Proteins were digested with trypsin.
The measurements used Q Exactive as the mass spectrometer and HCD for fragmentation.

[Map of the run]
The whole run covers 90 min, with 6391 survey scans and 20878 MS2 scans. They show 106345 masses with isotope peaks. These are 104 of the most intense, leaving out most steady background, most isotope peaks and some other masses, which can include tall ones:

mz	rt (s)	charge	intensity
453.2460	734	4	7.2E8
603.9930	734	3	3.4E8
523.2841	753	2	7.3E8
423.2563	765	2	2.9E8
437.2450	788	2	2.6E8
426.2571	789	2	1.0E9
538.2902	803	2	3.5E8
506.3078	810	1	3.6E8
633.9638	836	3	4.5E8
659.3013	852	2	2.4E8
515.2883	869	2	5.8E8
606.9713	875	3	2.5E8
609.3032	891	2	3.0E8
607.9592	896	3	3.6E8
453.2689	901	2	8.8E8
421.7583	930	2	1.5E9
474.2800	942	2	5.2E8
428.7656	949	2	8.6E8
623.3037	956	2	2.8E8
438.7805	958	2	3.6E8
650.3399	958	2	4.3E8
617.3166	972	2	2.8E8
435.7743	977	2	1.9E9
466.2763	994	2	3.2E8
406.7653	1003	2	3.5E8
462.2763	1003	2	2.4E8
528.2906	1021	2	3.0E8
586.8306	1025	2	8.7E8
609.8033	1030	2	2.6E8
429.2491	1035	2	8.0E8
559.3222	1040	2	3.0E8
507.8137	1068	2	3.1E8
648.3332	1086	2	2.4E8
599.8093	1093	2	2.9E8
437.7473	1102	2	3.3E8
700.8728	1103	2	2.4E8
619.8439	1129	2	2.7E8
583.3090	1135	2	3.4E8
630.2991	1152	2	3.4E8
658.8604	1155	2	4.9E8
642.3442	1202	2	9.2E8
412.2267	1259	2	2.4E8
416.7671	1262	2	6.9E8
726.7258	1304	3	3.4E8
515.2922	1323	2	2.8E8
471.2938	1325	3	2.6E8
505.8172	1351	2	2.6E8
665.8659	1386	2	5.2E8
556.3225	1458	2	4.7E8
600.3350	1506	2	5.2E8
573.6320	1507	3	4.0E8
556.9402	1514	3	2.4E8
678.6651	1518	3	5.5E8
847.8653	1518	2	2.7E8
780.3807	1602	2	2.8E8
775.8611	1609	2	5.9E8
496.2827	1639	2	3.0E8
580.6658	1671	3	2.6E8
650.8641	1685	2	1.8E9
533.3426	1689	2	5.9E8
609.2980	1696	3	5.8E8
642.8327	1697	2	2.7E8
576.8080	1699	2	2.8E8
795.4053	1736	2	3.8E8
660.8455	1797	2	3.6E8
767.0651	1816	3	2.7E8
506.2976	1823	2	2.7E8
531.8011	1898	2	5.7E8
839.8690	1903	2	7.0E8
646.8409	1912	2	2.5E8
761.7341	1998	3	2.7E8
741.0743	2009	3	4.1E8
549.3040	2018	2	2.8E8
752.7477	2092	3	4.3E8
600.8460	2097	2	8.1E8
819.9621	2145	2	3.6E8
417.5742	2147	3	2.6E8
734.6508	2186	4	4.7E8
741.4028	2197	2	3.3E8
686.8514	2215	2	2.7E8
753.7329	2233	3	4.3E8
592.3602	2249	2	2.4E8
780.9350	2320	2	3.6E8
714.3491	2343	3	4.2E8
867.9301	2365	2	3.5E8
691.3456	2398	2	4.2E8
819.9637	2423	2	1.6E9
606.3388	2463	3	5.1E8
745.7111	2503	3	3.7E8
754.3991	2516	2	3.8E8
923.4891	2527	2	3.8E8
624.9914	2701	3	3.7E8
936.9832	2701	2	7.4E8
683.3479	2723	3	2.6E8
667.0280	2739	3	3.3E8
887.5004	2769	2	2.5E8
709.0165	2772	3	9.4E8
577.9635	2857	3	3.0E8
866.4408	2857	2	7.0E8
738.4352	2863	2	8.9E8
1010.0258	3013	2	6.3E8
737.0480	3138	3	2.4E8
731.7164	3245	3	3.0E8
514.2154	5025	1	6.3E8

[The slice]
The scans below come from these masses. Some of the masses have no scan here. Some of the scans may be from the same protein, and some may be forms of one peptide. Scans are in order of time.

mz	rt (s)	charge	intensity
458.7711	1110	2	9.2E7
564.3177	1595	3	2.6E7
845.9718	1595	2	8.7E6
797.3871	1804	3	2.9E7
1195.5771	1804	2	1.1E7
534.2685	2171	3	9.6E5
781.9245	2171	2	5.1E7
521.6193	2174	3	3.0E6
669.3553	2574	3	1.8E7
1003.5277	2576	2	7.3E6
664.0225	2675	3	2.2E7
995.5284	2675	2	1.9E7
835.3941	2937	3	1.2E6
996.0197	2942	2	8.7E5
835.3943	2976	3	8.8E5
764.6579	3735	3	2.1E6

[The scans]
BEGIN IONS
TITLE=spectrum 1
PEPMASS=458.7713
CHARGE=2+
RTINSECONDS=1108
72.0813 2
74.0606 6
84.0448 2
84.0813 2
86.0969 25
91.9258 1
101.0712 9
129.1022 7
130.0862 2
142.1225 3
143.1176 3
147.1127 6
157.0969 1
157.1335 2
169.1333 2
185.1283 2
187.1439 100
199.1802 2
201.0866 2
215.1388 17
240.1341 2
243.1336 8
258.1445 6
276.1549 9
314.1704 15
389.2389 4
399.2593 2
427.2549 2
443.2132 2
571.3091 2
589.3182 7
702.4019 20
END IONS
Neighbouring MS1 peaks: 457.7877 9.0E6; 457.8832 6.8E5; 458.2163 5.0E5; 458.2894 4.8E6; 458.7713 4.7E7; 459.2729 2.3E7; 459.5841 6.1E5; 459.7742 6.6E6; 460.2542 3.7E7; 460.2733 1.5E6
Putative peptide: unassigned

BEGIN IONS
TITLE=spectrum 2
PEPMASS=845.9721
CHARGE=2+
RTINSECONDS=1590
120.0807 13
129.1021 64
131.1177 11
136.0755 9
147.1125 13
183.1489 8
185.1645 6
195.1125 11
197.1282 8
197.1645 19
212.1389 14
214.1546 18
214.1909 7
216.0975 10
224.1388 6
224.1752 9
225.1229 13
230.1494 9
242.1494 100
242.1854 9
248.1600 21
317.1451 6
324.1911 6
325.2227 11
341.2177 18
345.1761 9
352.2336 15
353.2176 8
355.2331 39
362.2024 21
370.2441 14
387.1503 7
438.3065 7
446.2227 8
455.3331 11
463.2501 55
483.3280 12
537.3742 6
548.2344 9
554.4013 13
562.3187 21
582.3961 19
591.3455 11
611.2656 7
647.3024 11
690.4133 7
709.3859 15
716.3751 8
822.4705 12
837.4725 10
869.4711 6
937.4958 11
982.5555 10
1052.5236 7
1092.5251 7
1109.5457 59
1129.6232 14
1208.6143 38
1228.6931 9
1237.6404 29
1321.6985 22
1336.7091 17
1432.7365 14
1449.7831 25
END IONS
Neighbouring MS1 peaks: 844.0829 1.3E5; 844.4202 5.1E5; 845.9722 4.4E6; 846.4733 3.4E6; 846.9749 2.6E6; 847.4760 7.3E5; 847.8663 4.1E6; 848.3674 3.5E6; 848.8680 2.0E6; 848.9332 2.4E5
Putative peptide: KIQLVGDDLFVTNTK (confidence 99%)
Source protein: Enolase (eno, A0A1H3A0H0, Tepidimicrobium xylanilyticum)
Explained peaks: 147.1125 (y1) | 248.1600 (y2) | 362.2024 (y3) | 463.2501 (y4) | 562.3187 (y5) | 709.3859 (y6) | 822.4705 (y7) | 937.4958 (y8) | 1052.5236 (y9) | 1109.5457 (y10) | 1208.6143 (y11) | 1321.6985 (y12) | 242.1854 (b2) | 370.2441 (b3) | 483.3280 (b4) | 582.3961 (b5) | 869.4711 (b8) | 982.5555 (b9) | 1129.6232 (b10) | 1228.6931 (b11) | 129.1021 (y1-H2O) | 230.1494 (y2-H2O) | 345.1761 (y3-NH3) | 446.2227 (y4-NH3) | 1092.5251 (y10-NH3) | 1432.7365 (y13-NH3) | 716.3751 (y13-H2O++) | 224.1752 (b2-H2O) | 352.2336 (b3-H2O) | 353.2176 (b3-NH3) | 214.1909 (a2) | 455.3331 (a4) | 554.4013 (a5) | 214.1546 (int. IQ-CO) | 216.0975 (int. TN) | 242.1494 (int. IQ) | 317.1451 (int. TNT) | 341.2177 (int. QLV) | 355.2331 (int. IQL) | 387.1503 (int. VGDD) | 120.0807 (imm. F)

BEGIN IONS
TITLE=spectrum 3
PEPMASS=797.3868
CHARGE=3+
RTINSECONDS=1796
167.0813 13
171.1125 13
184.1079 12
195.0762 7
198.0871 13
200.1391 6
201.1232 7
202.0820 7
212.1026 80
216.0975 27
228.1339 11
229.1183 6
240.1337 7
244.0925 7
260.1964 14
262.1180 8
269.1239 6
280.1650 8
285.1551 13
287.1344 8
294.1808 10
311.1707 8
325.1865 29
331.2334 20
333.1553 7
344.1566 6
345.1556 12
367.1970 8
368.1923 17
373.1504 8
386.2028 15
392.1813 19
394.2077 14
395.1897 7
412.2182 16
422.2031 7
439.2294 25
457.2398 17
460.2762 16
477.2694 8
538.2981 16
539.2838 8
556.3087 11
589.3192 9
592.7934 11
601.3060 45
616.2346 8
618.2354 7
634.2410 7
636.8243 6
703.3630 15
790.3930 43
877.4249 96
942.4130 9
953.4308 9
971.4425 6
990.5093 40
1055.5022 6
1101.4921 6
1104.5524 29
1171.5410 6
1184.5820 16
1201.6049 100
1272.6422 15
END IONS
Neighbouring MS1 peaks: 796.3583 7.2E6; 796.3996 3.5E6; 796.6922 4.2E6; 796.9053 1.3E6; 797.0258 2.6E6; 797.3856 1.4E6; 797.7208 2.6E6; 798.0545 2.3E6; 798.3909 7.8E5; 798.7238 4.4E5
Putative peptide: GLNTAVGDEGGFAPNLSSNEEALK (confidence 99%)
Source protein: Enolase (eno, A0A1H3A0H0, Tepidimicrobium xylanilyticum)
Explained peaks: 260.1964 (y2) | 331.2334 (y3) | 460.2762 (y4) | 589.3192 (y5) | 703.3630 (y6) | 790.3930 (y7) | 877.4249 (y8) | 990.5093 (y9) | 1104.5524 (y10) | 1201.6049 (y11) | 601.3060 (y11++) | 1272.6422 (y12) | 636.8243 (y12++) | 171.1125 (b2) | 285.1551 (b3) | 386.2028 (b4) | 457.2398 (b5) | 556.3087 (b6) | 971.4425 (b11) | 1184.5820 (y11-NH3) | 592.7934 (y11-NH3++) | 368.1923 (b4-H2O) | 439.2294 (b5-H2O) | 538.2981 (b6-H2O) | 539.2838 (b6-NH3) | 953.4308 (b11-H2O) | 1101.4921 (b12-NH3) | 1171.5410 (b13-H2O) | 184.1079 (int. PN-CO) | 198.0871 (int. NT-H2O) | 200.1391 (int. LN-CO) | 201.1232 (int. LS) | 202.0820 (int. SN) | 212.1026 (int. PN) | 216.0975 (int. NT) | 228.1339 (int. LN) | 244.0925 (int. NE) | 262.1180 (int. GGF) | 269.1239 (int. NTA-H2O) | 287.1344 (int. NTA) | 325.1865 (int. PNL) | 333.1553 (int. GGFA) | 412.2182 (int. PNLS)

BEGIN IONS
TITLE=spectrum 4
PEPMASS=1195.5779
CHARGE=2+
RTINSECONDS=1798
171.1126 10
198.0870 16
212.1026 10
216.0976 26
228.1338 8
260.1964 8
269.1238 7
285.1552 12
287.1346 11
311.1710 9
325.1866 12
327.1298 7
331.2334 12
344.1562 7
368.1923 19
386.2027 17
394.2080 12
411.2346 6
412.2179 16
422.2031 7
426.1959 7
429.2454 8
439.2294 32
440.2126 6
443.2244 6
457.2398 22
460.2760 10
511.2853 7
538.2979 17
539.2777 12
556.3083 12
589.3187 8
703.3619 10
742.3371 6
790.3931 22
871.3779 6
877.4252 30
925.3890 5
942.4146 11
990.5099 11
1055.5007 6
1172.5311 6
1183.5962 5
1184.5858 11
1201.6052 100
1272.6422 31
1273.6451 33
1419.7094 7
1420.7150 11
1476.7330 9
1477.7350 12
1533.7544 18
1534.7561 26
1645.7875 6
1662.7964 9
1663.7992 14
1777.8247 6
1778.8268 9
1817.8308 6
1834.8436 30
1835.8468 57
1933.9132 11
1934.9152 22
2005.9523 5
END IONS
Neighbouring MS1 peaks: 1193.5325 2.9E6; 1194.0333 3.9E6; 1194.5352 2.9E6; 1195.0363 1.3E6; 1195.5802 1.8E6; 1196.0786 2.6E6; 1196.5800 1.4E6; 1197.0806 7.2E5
Same neutral mass as scan 3, in a different charge state and at about the same time. Shared peaks include that scan's y4, y5, y6, y7, y8, y9, y11 and y12.
Putative peptide: GLNTAVGDEGGFAPNLSSNEEALK (confidence 99%)
Source protein: Enolase (eno, A0A1H3A0H0, Tepidimicrobium xylanilyticum)
Explained peaks: 260.1964 (y2) | 331.2334 (y3) | 460.2760 (y4) | 589.3187 (y5) | 703.3619 (y6) | 790.3931 (y7) | 877.4252 (y8) | 990.5099 (y9) | 1201.6052 (y11) | 1272.6422 (y12) | 1419.7094 (y13) | 1476.7330 (y14) | 1533.7544 (y15) | 1662.7964 (y16) | 1777.8247 (y17) | 1834.8436 (y18) | 1933.9132 (y19) | 171.1126 (b2) | 285.1552 (b3) | 386.2027 (b4) | 457.2398 (b5) | 556.3083 (b6) | 1183.5962 (y11-H2O) | 1184.5858 (y11-NH3) | 1817.8308 (y18-NH3) | 368.1923 (b4-H2O) | 439.2294 (b5-H2O) | 440.2126 (b5-NH3) | 538.2979 (b6-H2O) | 539.2777 (b6-NH3) | 1172.5311 (b13-NH3) | 429.2454 (a5) | 198.0870 (int. NT-H2O) | 212.1026 (int. PN) | 216.0976 (int. NT) | 228.1338 (int. LN) | 269.1238 (int. NTA-H2O) | 287.1346 (int. NTA) | 325.1866 (int. PNL) | 412.2179 (int. PNLS) | 1273.6451 (y12 isotope) | 1420.7150 (y13 isotope) | 1477.7350 (y14 isotope) | 1534.7561 (y15 isotope) | 1663.7992 (y16 isotope) | 1778.8268 (y17 isotope) | 1835.8468 (y18 isotope) | 1934.9152 (y19 isotope)

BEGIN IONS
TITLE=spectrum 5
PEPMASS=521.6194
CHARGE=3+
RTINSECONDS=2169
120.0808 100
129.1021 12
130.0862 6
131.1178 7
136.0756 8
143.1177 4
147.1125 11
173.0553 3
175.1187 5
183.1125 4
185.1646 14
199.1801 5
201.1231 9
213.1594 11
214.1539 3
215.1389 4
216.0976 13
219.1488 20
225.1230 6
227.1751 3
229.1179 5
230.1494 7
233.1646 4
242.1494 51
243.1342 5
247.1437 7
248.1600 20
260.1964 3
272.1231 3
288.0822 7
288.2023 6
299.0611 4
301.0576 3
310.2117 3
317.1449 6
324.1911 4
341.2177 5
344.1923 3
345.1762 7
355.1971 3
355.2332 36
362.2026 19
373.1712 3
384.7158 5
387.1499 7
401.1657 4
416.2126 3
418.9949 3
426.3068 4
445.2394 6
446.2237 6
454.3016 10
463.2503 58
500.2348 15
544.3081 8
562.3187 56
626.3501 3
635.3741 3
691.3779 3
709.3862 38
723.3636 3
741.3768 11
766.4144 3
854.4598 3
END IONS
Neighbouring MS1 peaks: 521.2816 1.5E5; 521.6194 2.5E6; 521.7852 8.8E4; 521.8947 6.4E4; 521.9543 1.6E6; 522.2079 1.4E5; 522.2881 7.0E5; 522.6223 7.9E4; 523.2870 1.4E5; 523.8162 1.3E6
Against scan 2, this peptide measures about 128.09 Da lighter. Shared peaks include scan 2's y1, y2, y3, y4, y5 and y6. Moved by the same mass: scan 2's b3 to 242.1494 (b2 here), b4 to 355.2332 (b3 here), b5 to 454.3016 (b4 here), b8 to 741.3768 (b7 here), b9 to 854.4598 (b8 here).
Putative peptide: IQLVGDDLFVTNTK (confidence 99%)
Source protein: Enolase (eno, A0A1H3A0H0, Tepidimicrobium xylanilyticum)
Explained peaks: 147.1125 (y1) | 248.1600 (y2) | 362.2026 (y3) | 463.2503 (y4) | 562.3187 (y5) | 709.3862 (y6) | 355.1971 (y6++) | 242.1494 (b2) | 355.2332 (b3) | 454.3016 (b4) | 626.3501 (b6) | 741.3768 (b7) | 854.4598 (b8) | 129.1021 (y1-H2O) | 130.0862 (y1-NH3) | 230.1494 (y2-H2O) | 344.1923 (y3-H2O) | 345.1762 (y3-NH3) | 445.2394 (y4-H2O) | 446.2237 (y4-NH3) | 544.3081 (y5-H2O) | 691.3779 (y6-H2O) | 225.1230 (b2-NH3) | 723.3636 (b7-H2O) | 214.1539 (a2) | 426.3068 (a4) | 173.0553 (int. GD) | 183.1125 (int. VT-H2O) | 185.1646 (int. LV-CO) | 201.1231 (int. VT) | 213.1594 (int. LV) | 216.0976 (int. TN) | 219.1488 (int. FV-CO) | 229.1179 (int. DL) | 247.1437 (int. FV) | 272.1231 (int. VGD) | 288.0822 (int. GDD) | 317.1449 (int. TNT) | 341.2177 (int. QLV) | 387.1499 (int. VGDD) | 401.1657 (int. GDDL) | 416.2126 (int. VTNT) | 120.0808 (imm. F)

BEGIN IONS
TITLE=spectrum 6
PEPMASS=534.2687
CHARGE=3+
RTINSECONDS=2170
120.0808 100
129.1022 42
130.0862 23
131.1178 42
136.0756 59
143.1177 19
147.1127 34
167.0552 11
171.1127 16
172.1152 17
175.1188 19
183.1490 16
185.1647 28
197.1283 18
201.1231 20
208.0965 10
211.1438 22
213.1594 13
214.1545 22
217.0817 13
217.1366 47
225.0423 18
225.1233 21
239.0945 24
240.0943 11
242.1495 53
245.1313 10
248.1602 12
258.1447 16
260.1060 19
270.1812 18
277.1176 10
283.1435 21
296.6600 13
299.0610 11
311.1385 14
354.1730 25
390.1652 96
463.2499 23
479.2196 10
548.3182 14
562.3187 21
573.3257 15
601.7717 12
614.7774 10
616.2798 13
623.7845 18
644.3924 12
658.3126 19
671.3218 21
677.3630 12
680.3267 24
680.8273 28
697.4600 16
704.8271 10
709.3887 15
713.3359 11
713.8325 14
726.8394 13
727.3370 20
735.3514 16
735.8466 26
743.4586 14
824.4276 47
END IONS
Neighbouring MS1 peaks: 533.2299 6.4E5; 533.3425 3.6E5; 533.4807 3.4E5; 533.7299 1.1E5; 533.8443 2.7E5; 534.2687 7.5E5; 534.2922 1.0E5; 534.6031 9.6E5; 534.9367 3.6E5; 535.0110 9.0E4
Compared with scan 5, this peptide measures about 37.95 Da heavier. The peaks in common include scan 5's b2, y1, y2, y4, y5 and y6.
Putative peptide: IQLVGDDLFVTNTK with a calcium ion in place of two protons (+37.947 Da) (unlocalised) (confidence 90%)
Source protein: Enolase (eno, A0A1H3A0H0, Tepidimicrobium xylanilyticum)
Explained peaks: 147.1127 (y1) | 248.1602 (y2) | 463.2499 (y4) | 562.3187 (y5) | 709.3887 (y6) | 623.7845 (y11++) | 680.3267 (y12++) | 242.1495 (b2) | 129.1022 (y1-H2O) | 130.0862 (y1-NH3) | 614.7774 (y11-H2O++) | 671.3218 (y12-H2O++) | 735.3514 (y13-H2O++) | 735.8466 (y13-NH3++) | 225.1233 (b2-NH3) | 214.1545 (a2) | 270.1812 (int. LVG) | 120.0808 (imm. F) | 680.8273 (y12++ isotope)

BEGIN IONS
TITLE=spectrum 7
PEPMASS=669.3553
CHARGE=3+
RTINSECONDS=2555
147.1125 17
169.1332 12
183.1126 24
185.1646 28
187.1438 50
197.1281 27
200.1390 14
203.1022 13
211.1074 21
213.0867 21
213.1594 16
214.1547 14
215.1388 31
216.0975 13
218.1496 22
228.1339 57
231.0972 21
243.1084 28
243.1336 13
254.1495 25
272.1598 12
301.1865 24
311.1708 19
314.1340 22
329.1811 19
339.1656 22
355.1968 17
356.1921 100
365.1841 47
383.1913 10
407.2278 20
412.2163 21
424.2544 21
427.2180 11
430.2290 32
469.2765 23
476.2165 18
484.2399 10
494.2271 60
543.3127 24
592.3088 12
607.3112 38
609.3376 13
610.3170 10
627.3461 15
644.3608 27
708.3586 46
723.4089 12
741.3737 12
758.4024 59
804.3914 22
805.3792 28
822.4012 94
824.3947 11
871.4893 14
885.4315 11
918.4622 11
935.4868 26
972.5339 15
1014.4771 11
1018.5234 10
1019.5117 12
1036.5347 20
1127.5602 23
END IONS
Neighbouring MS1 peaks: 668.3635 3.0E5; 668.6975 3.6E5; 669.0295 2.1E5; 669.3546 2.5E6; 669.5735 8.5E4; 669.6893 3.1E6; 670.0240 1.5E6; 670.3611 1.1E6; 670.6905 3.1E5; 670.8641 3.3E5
Putative peptide: LNQIGTLTETLNTIEM[Oxidation]AK (confidence 99%)
Source protein: Enolase (eno, A0A1H3A0H0, Tepidimicrobium xylanilyticum)
Explained peaks: 147.1125 (y1) | 218.1496 (y2) | 365.1841 (y3) | 494.2271 (y4) | 607.3112 (y5) | 708.3586 (y6) | 822.4012 (y7) | 935.4868 (y8) | 1036.5347 (y9) | 228.1339 (b2) | 356.1921 (b3) | 469.2765 (b4) | 627.3461 (b6) | 301.1865 (y3-CH4SO) | 430.2290 (y4-CH4SO) | 476.2165 (y4-H2O) | 543.3127 (y5-CH4SO) | 644.3608 (y6-CH4SO) | 758.4024 (y7-CH4SO) | 804.3914 (y7-H2O) | 805.3792 (y7-NH3) | 871.4893 (y8-CH4SO) | 918.4622 (y8-NH3) | 972.5339 (y9-CH4SO) | 1018.5234 (y9-H2O) | 1019.5117 (y9-NH3) | 211.1074 (b2-NH3) | 339.1656 (b3-NH3) | 609.3376 (b6-H2O) | 610.3170 (b6-NH3) | 723.4089 (b7-NH3) | 200.1390 (a2) | 187.1438 (int. TL-CO) | 197.1281 (int. TL-H2O) | 203.1022 (int. TE-CO) | 213.0867 (int. TE-H2O) | 215.1388 (int. TL) | 216.0975 (int. NT) | 231.0972 (int. TE) | 243.1084 (int. NQ) | 243.1336 (int. IE) | 254.1495 (int. IGT-H2O) | 272.1598 (int. IGT) | 311.1708 (int. TLN-H2O) | 329.1811 (int. TLN)

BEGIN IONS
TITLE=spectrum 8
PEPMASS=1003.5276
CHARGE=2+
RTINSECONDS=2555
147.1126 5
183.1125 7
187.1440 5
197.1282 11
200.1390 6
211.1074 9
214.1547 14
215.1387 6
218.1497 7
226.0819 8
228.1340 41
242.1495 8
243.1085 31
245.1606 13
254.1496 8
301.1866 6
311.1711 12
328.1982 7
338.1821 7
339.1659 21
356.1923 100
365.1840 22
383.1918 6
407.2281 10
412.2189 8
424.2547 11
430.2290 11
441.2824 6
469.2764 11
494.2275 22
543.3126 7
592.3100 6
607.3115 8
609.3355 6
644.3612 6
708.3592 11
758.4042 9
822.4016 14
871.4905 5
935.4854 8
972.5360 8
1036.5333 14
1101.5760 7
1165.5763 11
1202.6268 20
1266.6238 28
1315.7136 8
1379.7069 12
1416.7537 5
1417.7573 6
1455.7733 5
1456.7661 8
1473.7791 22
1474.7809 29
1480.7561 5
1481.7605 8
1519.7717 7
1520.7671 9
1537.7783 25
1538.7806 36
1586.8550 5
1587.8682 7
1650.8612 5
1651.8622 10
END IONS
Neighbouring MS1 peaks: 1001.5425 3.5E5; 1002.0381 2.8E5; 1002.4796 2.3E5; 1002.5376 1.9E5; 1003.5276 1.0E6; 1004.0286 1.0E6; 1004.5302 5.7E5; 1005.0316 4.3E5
Same neutral mass as scan 7, at another charge and at about the same time. Recurring here: scan 7's y2, y3, y4, y5, y6, y7, y8 and y9.
Putative peptide: LNQIGTLTETLNTIEM[Oxidation]AK (confidence 99%)
Source protein: Enolase (eno, A0A1H3A0H0, Tepidimicrobium xylanilyticum)
Explained peaks: 147.1126 (y1) | 218.1497 (y2) | 365.1840 (y3) | 494.2275 (y4) | 607.3115 (y5) | 708.3592 (y6) | 822.4016 (y7) | 935.4854 (y8) | 1036.5333 (y9) | 1165.5763 (y10) | 1266.6238 (y11) | 1379.7069 (y12) | 1480.7561 (y13) | 1537.7783 (y14) | 1650.8612 (y15) | 228.1340 (b2) | 356.1923 (b3) | 469.2764 (b4) | 301.1866 (y3-CH4SO) | 430.2290 (y4-CH4SO) | 543.3126 (y5-CH4SO) | 644.3612 (y6-CH4SO) | 758.4042 (y7-CH4SO) | 871.4905 (y8-CH4SO) | 972.5360 (y9-CH4SO) | 1101.5760 (y10-CH4SO) | 1202.6268 (y11-CH4SO) | 1315.7136 (y12-CH4SO) | 1416.7537 (y13-CH4SO) | 1473.7791 (y14-CH4SO) | 1519.7717 (y14-H2O) | 1586.8550 (y15-CH4SO) | 211.1074 (b2-NH3) | 338.1821 (b3-H2O) | 339.1659 (b3-NH3) | 609.3355 (b6-H2O) | 200.1390 (a2) | 328.1982 (a3) | 441.2824 (a4) | 187.1440 (int. TL-CO) | 197.1282 (int. TL-H2O) | 214.1547 (int. QI-CO) | 215.1387 (int. TL) | 242.1495 (int. QI) | 243.1085 (int. NQ) | 1417.7573 (y13-CH4SO isotope) | 1474.7809 (y14-CH4SO isotope) | 1481.7605 (y13 isotope) | 1520.7671 (y14-H2O isotope) | 1538.7806 (y14 isotope) | 1587.8682 (y15-CH4SO isotope) | 1651.8622 (y15 isotope)

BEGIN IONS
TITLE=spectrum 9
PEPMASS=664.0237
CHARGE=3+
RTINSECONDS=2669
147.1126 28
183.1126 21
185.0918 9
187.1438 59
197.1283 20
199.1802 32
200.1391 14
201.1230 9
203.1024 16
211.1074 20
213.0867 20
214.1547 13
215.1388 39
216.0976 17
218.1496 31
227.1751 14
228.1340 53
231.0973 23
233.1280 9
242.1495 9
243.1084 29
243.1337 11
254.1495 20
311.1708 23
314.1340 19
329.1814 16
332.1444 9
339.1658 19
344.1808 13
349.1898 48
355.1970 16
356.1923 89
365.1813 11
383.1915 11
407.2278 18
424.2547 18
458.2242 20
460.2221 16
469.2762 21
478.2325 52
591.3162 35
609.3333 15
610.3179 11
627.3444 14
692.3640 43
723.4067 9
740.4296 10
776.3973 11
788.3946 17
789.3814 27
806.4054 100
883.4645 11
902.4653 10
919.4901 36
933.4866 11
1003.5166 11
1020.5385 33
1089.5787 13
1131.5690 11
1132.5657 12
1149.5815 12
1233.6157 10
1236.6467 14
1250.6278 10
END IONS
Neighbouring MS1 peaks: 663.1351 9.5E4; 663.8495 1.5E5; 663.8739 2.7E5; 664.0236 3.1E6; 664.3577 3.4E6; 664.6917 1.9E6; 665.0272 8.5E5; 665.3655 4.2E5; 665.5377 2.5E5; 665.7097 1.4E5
Relative to scan 8, this peptide measures about 15.99 Da lighter. Shared peaks include that scan's b2, b3, b4, y1 and y2. Moved by the same mass: scan 8's y3 to 349.1898, y4 to 478.2325, y5 to 591.3162, y6 to 692.3640, y7 to 806.4054.
Putative peptide: LNQIGTLTETLNTIEMAK (confidence 99%)
Source protein: Enolase (eno, A0A1H3A0H0, Tepidimicrobium xylanilyticum)
Explained peaks: 147.1126 (y1) | 218.1496 (y2) | 349.1898 (y3) | 478.2325 (y4) | 591.3162 (y5) | 692.3640 (y6) | 806.4054 (y7) | 919.4901 (y8) | 1020.5385 (y9) | 1149.5815 (y10) | 1250.6278 (y11) | 228.1340 (b2) | 356.1923 (b3) | 469.2762 (b4) | 627.3444 (b6) | 740.4296 (b7) | 201.1230 (y2-NH3) | 460.2221 (y4-H2O) | 788.3946 (y7-H2O) | 789.3814 (y7-NH3) | 902.4653 (y8-NH3) | 1003.5166 (y9-NH3) | 1131.5690 (y10-H2O) | 211.1074 (b2-NH3) | 339.1658 (b3-NH3) | 609.3333 (b6-H2O) | 610.3179 (b6-NH3) | 723.4067 (b7-NH3) | 200.1391 (a2) | 187.1438 (int. TL-CO) | 197.1283 (int. TL-H2O) | 203.1024 (int. TE-CO) | 213.0867 (int. TE-H2O) | 214.1547 (int. QI-CO) | 215.1388 (int. TL) | 216.0976 (int. NT) | 231.0973 (int. TE) | 242.1495 (int. QI) | 243.1084 (int. NQ) | 243.1337 (int. IE) | 311.1708 (int. TLN-H2O) | 314.1340 (int. TET-H2O) | 329.1814 (int. TLN) | 332.1444 (int. TET) | 344.1808 (int. LTE) | 458.2242 (int. ETLN) | 1132.5657 (y10-H2O isotope)

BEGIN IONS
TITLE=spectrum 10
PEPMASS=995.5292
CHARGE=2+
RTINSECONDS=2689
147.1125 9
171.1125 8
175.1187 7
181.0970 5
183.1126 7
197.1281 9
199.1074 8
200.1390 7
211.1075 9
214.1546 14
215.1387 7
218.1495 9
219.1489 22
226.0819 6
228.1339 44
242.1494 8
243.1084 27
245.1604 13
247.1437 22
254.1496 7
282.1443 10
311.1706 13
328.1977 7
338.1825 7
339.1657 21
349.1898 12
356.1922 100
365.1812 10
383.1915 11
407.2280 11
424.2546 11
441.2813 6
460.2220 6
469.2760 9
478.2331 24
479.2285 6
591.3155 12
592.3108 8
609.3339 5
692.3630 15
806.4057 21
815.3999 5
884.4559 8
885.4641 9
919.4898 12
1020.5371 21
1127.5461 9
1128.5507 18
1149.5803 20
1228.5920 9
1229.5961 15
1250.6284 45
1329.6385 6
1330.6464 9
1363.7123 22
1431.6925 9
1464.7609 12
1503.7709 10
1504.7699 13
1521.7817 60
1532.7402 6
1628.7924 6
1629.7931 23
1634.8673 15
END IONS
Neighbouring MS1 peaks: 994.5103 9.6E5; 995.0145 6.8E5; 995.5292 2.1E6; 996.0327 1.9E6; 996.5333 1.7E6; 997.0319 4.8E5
The same neutral mass as scan 9, at another charge and at about the same time. Recurring here: scan 9's y4, y5, y6, y7, y8, y9, y10 and y11.
Putative peptide: LNQIGTLTETLNTIEMAK (confidence 99%)
Source protein: Enolase (eno, A0A1H3A0H0, Tepidimicrobium xylanilyticum)
Explained peaks: 147.1125 (y1) | 218.1495 (y2) | 349.1898 (y3) | 478.2331 (y4) | 591.3155 (y5) | 692.3630 (y6) | 806.4057 (y7) | 919.4898 (y8) | 1020.5371 (y9) | 1149.5803 (y10) | 1250.6284 (y11) | 1363.7123 (y12) | 1464.7609 (y13) | 1521.7817 (y14) | 1634.8673 (y15) | 228.1339 (b2) | 356.1922 (b3) | 469.2760 (b4) | 460.2220 (y4-H2O) | 1503.7709 (y14-H2O) | 211.1075 (b2-NH3) | 338.1825 (b3-H2O) | 339.1657 (b3-NH3) | 609.3339 (b6-H2O) | 200.1390 (a2) | 328.1977 (a3) | 441.2813 (a4) | 171.1125 (int. IG) | 197.1281 (int. TL-H2O) | 214.1546 (int. QI-CO) | 215.1387 (int. TL) | 242.1494 (int. QI) | 243.1084 (int. NQ) | 1504.7699 (y14-H2O isotope)

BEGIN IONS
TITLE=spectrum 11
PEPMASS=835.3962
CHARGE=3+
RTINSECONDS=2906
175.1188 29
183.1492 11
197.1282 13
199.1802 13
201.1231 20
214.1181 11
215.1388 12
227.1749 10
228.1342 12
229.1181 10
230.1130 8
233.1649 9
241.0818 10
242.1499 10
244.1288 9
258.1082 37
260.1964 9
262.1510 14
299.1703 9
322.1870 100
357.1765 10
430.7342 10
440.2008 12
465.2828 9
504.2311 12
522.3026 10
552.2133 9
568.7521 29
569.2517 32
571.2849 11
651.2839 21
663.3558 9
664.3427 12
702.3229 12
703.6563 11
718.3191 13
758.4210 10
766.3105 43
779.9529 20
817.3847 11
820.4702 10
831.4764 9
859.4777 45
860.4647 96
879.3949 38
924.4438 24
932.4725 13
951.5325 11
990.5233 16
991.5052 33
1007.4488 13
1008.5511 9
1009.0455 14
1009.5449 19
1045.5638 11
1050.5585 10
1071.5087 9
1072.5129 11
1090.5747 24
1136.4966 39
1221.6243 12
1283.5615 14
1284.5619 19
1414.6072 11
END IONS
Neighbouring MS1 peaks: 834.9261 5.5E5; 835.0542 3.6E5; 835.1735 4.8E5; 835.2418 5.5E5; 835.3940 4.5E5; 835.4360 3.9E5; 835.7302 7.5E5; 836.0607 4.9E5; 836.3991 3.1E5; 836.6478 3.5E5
Putative peptide: HADNNVDIQEFMVMPVGAVN[Deamidated]FR (confidence 98%)
Source protein: Enolase (eno, A0A1H3A0H0, Tepidimicrobium xylanilyticum)
Explained peaks: 175.1188 (y1) | 322.1870 (y2) | 664.3427 (y6) | 860.4647 (y8) | 430.7342 (y8++) | 991.5052 (y9) | 1090.5747 (y10) | 552.2133 (b5) | 651.2839 (b6) | 766.3105 (b7) | 879.3949 (b8) | 440.2008 (b8++) | 1007.4488 (b9) | 504.2311 (b9++) | 1136.4966 (b10) | 568.7521 (b10++) | 1283.5615 (b11) | 1414.6072 (b12) | 197.1282 (int. PV) | 201.1231 (int. DI-CO) | 214.1181 (int. NV) | 228.1342 (int. VGA) | 229.1181 (int. DI) | 230.1130 (int. QE-CO) | 242.1499 (int. IQ) | 258.1082 (int. QE) | 357.1765 (int. DIQ) | 569.2517 (b10++ isotope) | 1284.5619 (b11 isotope)

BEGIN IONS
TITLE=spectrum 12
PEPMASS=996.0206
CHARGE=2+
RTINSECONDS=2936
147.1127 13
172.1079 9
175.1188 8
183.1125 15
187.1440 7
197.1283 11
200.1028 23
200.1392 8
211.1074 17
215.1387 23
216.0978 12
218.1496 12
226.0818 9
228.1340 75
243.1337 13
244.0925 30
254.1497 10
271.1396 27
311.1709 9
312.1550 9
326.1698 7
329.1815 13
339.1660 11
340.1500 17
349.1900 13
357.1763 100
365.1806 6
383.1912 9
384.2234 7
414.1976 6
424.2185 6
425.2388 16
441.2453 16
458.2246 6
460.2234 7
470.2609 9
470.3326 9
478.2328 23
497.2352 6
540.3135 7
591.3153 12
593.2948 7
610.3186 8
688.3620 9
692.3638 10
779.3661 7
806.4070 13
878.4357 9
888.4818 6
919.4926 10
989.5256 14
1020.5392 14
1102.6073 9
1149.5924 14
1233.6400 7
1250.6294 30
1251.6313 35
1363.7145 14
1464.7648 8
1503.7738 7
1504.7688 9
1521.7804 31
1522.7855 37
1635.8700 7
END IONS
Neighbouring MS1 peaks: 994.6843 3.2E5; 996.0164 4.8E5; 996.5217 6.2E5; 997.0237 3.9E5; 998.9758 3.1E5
Relative to scan 9, this peptide measures about 0.98 Da heavier. Recurring here: scan 9's y3, y4, y5, y6, y7, y8, y9 and y11. Moved by the same mass: scan 9's b3 to 357.1763, b4 to 470.2609.
Putative peptide: LNQ[Deamidated]IGTLTETLNTIEMAK (confidence 99%)
Source protein: Enolase (eno, A0A1H3A0H0, Tepidimicrobium xylanilyticum)
Explained peaks: 147.1127 (y1) | 218.1496 (y2) | 349.1900 (y3) | 478.2328 (y4) | 591.3153 (y5) | 692.3638 (y6) | 806.4070 (y7) | 919.4926 (y8) | 1020.5392 (y9) | 1250.6294 (y11) | 1363.7145 (y12) | 1464.7648 (y13) | 1521.7804 (y14) | 228.1340 (b2) | 357.1763 (b3) | 470.2609 (b4) | 460.2234 (y4-H2O) | 1503.7738 (y14-H2O) | 211.1074 (b2-NH3) | 339.1660 (b3-H2O) | 340.1500 (b3-NH3) | 610.3186 (b6-H2O) | 200.1392 (a2) | 329.1815 (a3) | 187.1440 (int. TL-CO) | 197.1283 (int. TL-H2O) | 215.1387 (int. TL) | 216.0978 (int. NT) | 243.1337 (int. Q[Deamidated]I) | 244.0925 (int. NQ[Deamidated]) | 414.1976 (int. NQ[Deamidated]IG) | 458.2246 (int. ETLN) | 1251.6313 (y11 isotope) | 1504.7688 (y14-H2O isotope) | 1522.7855 (y14 isotope)

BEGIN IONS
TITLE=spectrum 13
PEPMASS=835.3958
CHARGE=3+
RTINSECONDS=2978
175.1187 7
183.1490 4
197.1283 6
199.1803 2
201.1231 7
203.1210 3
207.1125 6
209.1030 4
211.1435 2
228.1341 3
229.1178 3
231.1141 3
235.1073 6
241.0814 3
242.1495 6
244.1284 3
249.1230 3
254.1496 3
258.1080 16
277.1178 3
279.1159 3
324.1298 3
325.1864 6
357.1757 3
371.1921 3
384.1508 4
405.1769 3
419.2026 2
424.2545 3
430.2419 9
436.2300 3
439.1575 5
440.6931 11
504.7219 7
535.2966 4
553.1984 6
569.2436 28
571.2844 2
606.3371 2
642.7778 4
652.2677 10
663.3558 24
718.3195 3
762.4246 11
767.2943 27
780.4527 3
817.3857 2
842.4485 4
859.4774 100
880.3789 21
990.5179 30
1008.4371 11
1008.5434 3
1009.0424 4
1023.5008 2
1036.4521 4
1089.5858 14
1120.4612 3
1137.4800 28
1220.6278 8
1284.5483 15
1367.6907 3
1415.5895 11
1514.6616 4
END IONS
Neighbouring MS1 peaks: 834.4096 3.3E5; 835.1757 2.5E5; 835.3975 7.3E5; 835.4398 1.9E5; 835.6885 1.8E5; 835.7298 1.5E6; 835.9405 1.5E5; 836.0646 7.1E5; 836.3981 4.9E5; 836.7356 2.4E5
Putative peptide: HADN[Deamidated]NVDIQEFMVMPVGAVNFR (confidence 90%) or HADNN[Deamidated]VDIQEFMVMPVGAVNFR (confidence 5%)
Positional isomers that this scan does not fully resolve.
Source protein: Enolase (eno, A0A1H3A0H0, Tepidimicrobium xylanilyticum)
Explained peaks for the first candidate: 175.1187 (y1) | 436.2300 (y3) | 535.2966 (y4) | 606.3371 (y5) | 663.3558 (y6) | 762.4246 (y7) | 859.4774 (y8) | 430.2419 (y8++) | 990.5179 (y9) | 1089.5858 (y10) | 1220.6278 (y11) | 1367.6907 (y12) | 209.1030 (b2) | 324.1298 (b3) | 439.1575 (b4) | 553.1984 (b5) | 652.2677 (b6) | 767.2943 (b7) | 384.1508 (b7++) | 880.3789 (b8) | 440.6931 (b8++) | 1008.4371 (b9) | 504.7219 (b9++) | 1137.4800 (b10) | 569.2436 (b10++) | 1284.5483 (b11) | 642.7778 (b11++) | 1415.5895 (b12) | 1514.6616 (b13) | 419.2026 (y3-NH3) | 842.4485 (y8-NH3) | 1120.4612 (b10-NH3) | 197.1283 (int. PV) | 201.1231 (int. DI-CO) | 203.1210 (int. MV-CO) | 228.1341 (int. VGA) | 229.1178 (int. DI) | 231.1141 (int. MV) | 242.1495 (int. IQ) | 249.1230 (int. EF-CO) | 254.1496 (int. PVG) | 258.1080 (int. QE) | 277.1178 (int. EF) | 279.1159 (int. FM) | 325.1864 (int. PVGA) | 357.1757 (int. DIQ) | 371.1921 (int. IQE) | 405.1769 (int. QEF) | 424.2545 (int. PVGAV)

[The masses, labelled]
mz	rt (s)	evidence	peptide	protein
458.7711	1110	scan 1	unknown	-
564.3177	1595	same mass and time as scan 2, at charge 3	KIQLVGDDLFVTNTK	eno
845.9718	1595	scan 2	KIQLVGDDLFVTNTK	eno
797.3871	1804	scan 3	GLNTAVGDEGGFAPNLSSNEEALK	eno
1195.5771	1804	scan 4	GLNTAVGDEGGFAPNLSSNEEALK	eno
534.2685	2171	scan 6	IQLVGDDLFVTNTK with a calcium ion in place of two protons (+37.947 Da) (unlocalised)	eno
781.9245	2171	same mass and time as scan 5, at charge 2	IQLVGDDLFVTNTK	eno
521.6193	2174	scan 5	IQLVGDDLFVTNTK	eno
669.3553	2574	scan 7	LNQIGTLTETLNTIEM[Oxidation]AK	eno
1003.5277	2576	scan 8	LNQIGTLTETLNTIEM[Oxidation]AK	eno
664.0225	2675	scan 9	LNQIGTLTETLNTIEMAK	eno
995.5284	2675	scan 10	LNQIGTLTETLNTIEMAK	eno
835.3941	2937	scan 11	HADNNVDIQEFMVMPVGAVN[Deamidated]FR	eno
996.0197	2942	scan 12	LNQ[Deamidated]IGTLTETLNTIEMAK	eno
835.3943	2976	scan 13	HADN[Deamidated]NVDIQEFMVMPVGAVNFR (site uncertain)	eno
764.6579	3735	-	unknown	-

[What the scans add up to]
- Scans 2, 3, 4, 5, 6, 7, 8, 9, 10, 11, 12 and 13: 5 peptides of Enolase (eno, A0A1H3A0H0, Tepidimicrobium xylanilyticum). These scans cover residues 155-176, 197-220, 308-322 and 340-357 of its 430 residues.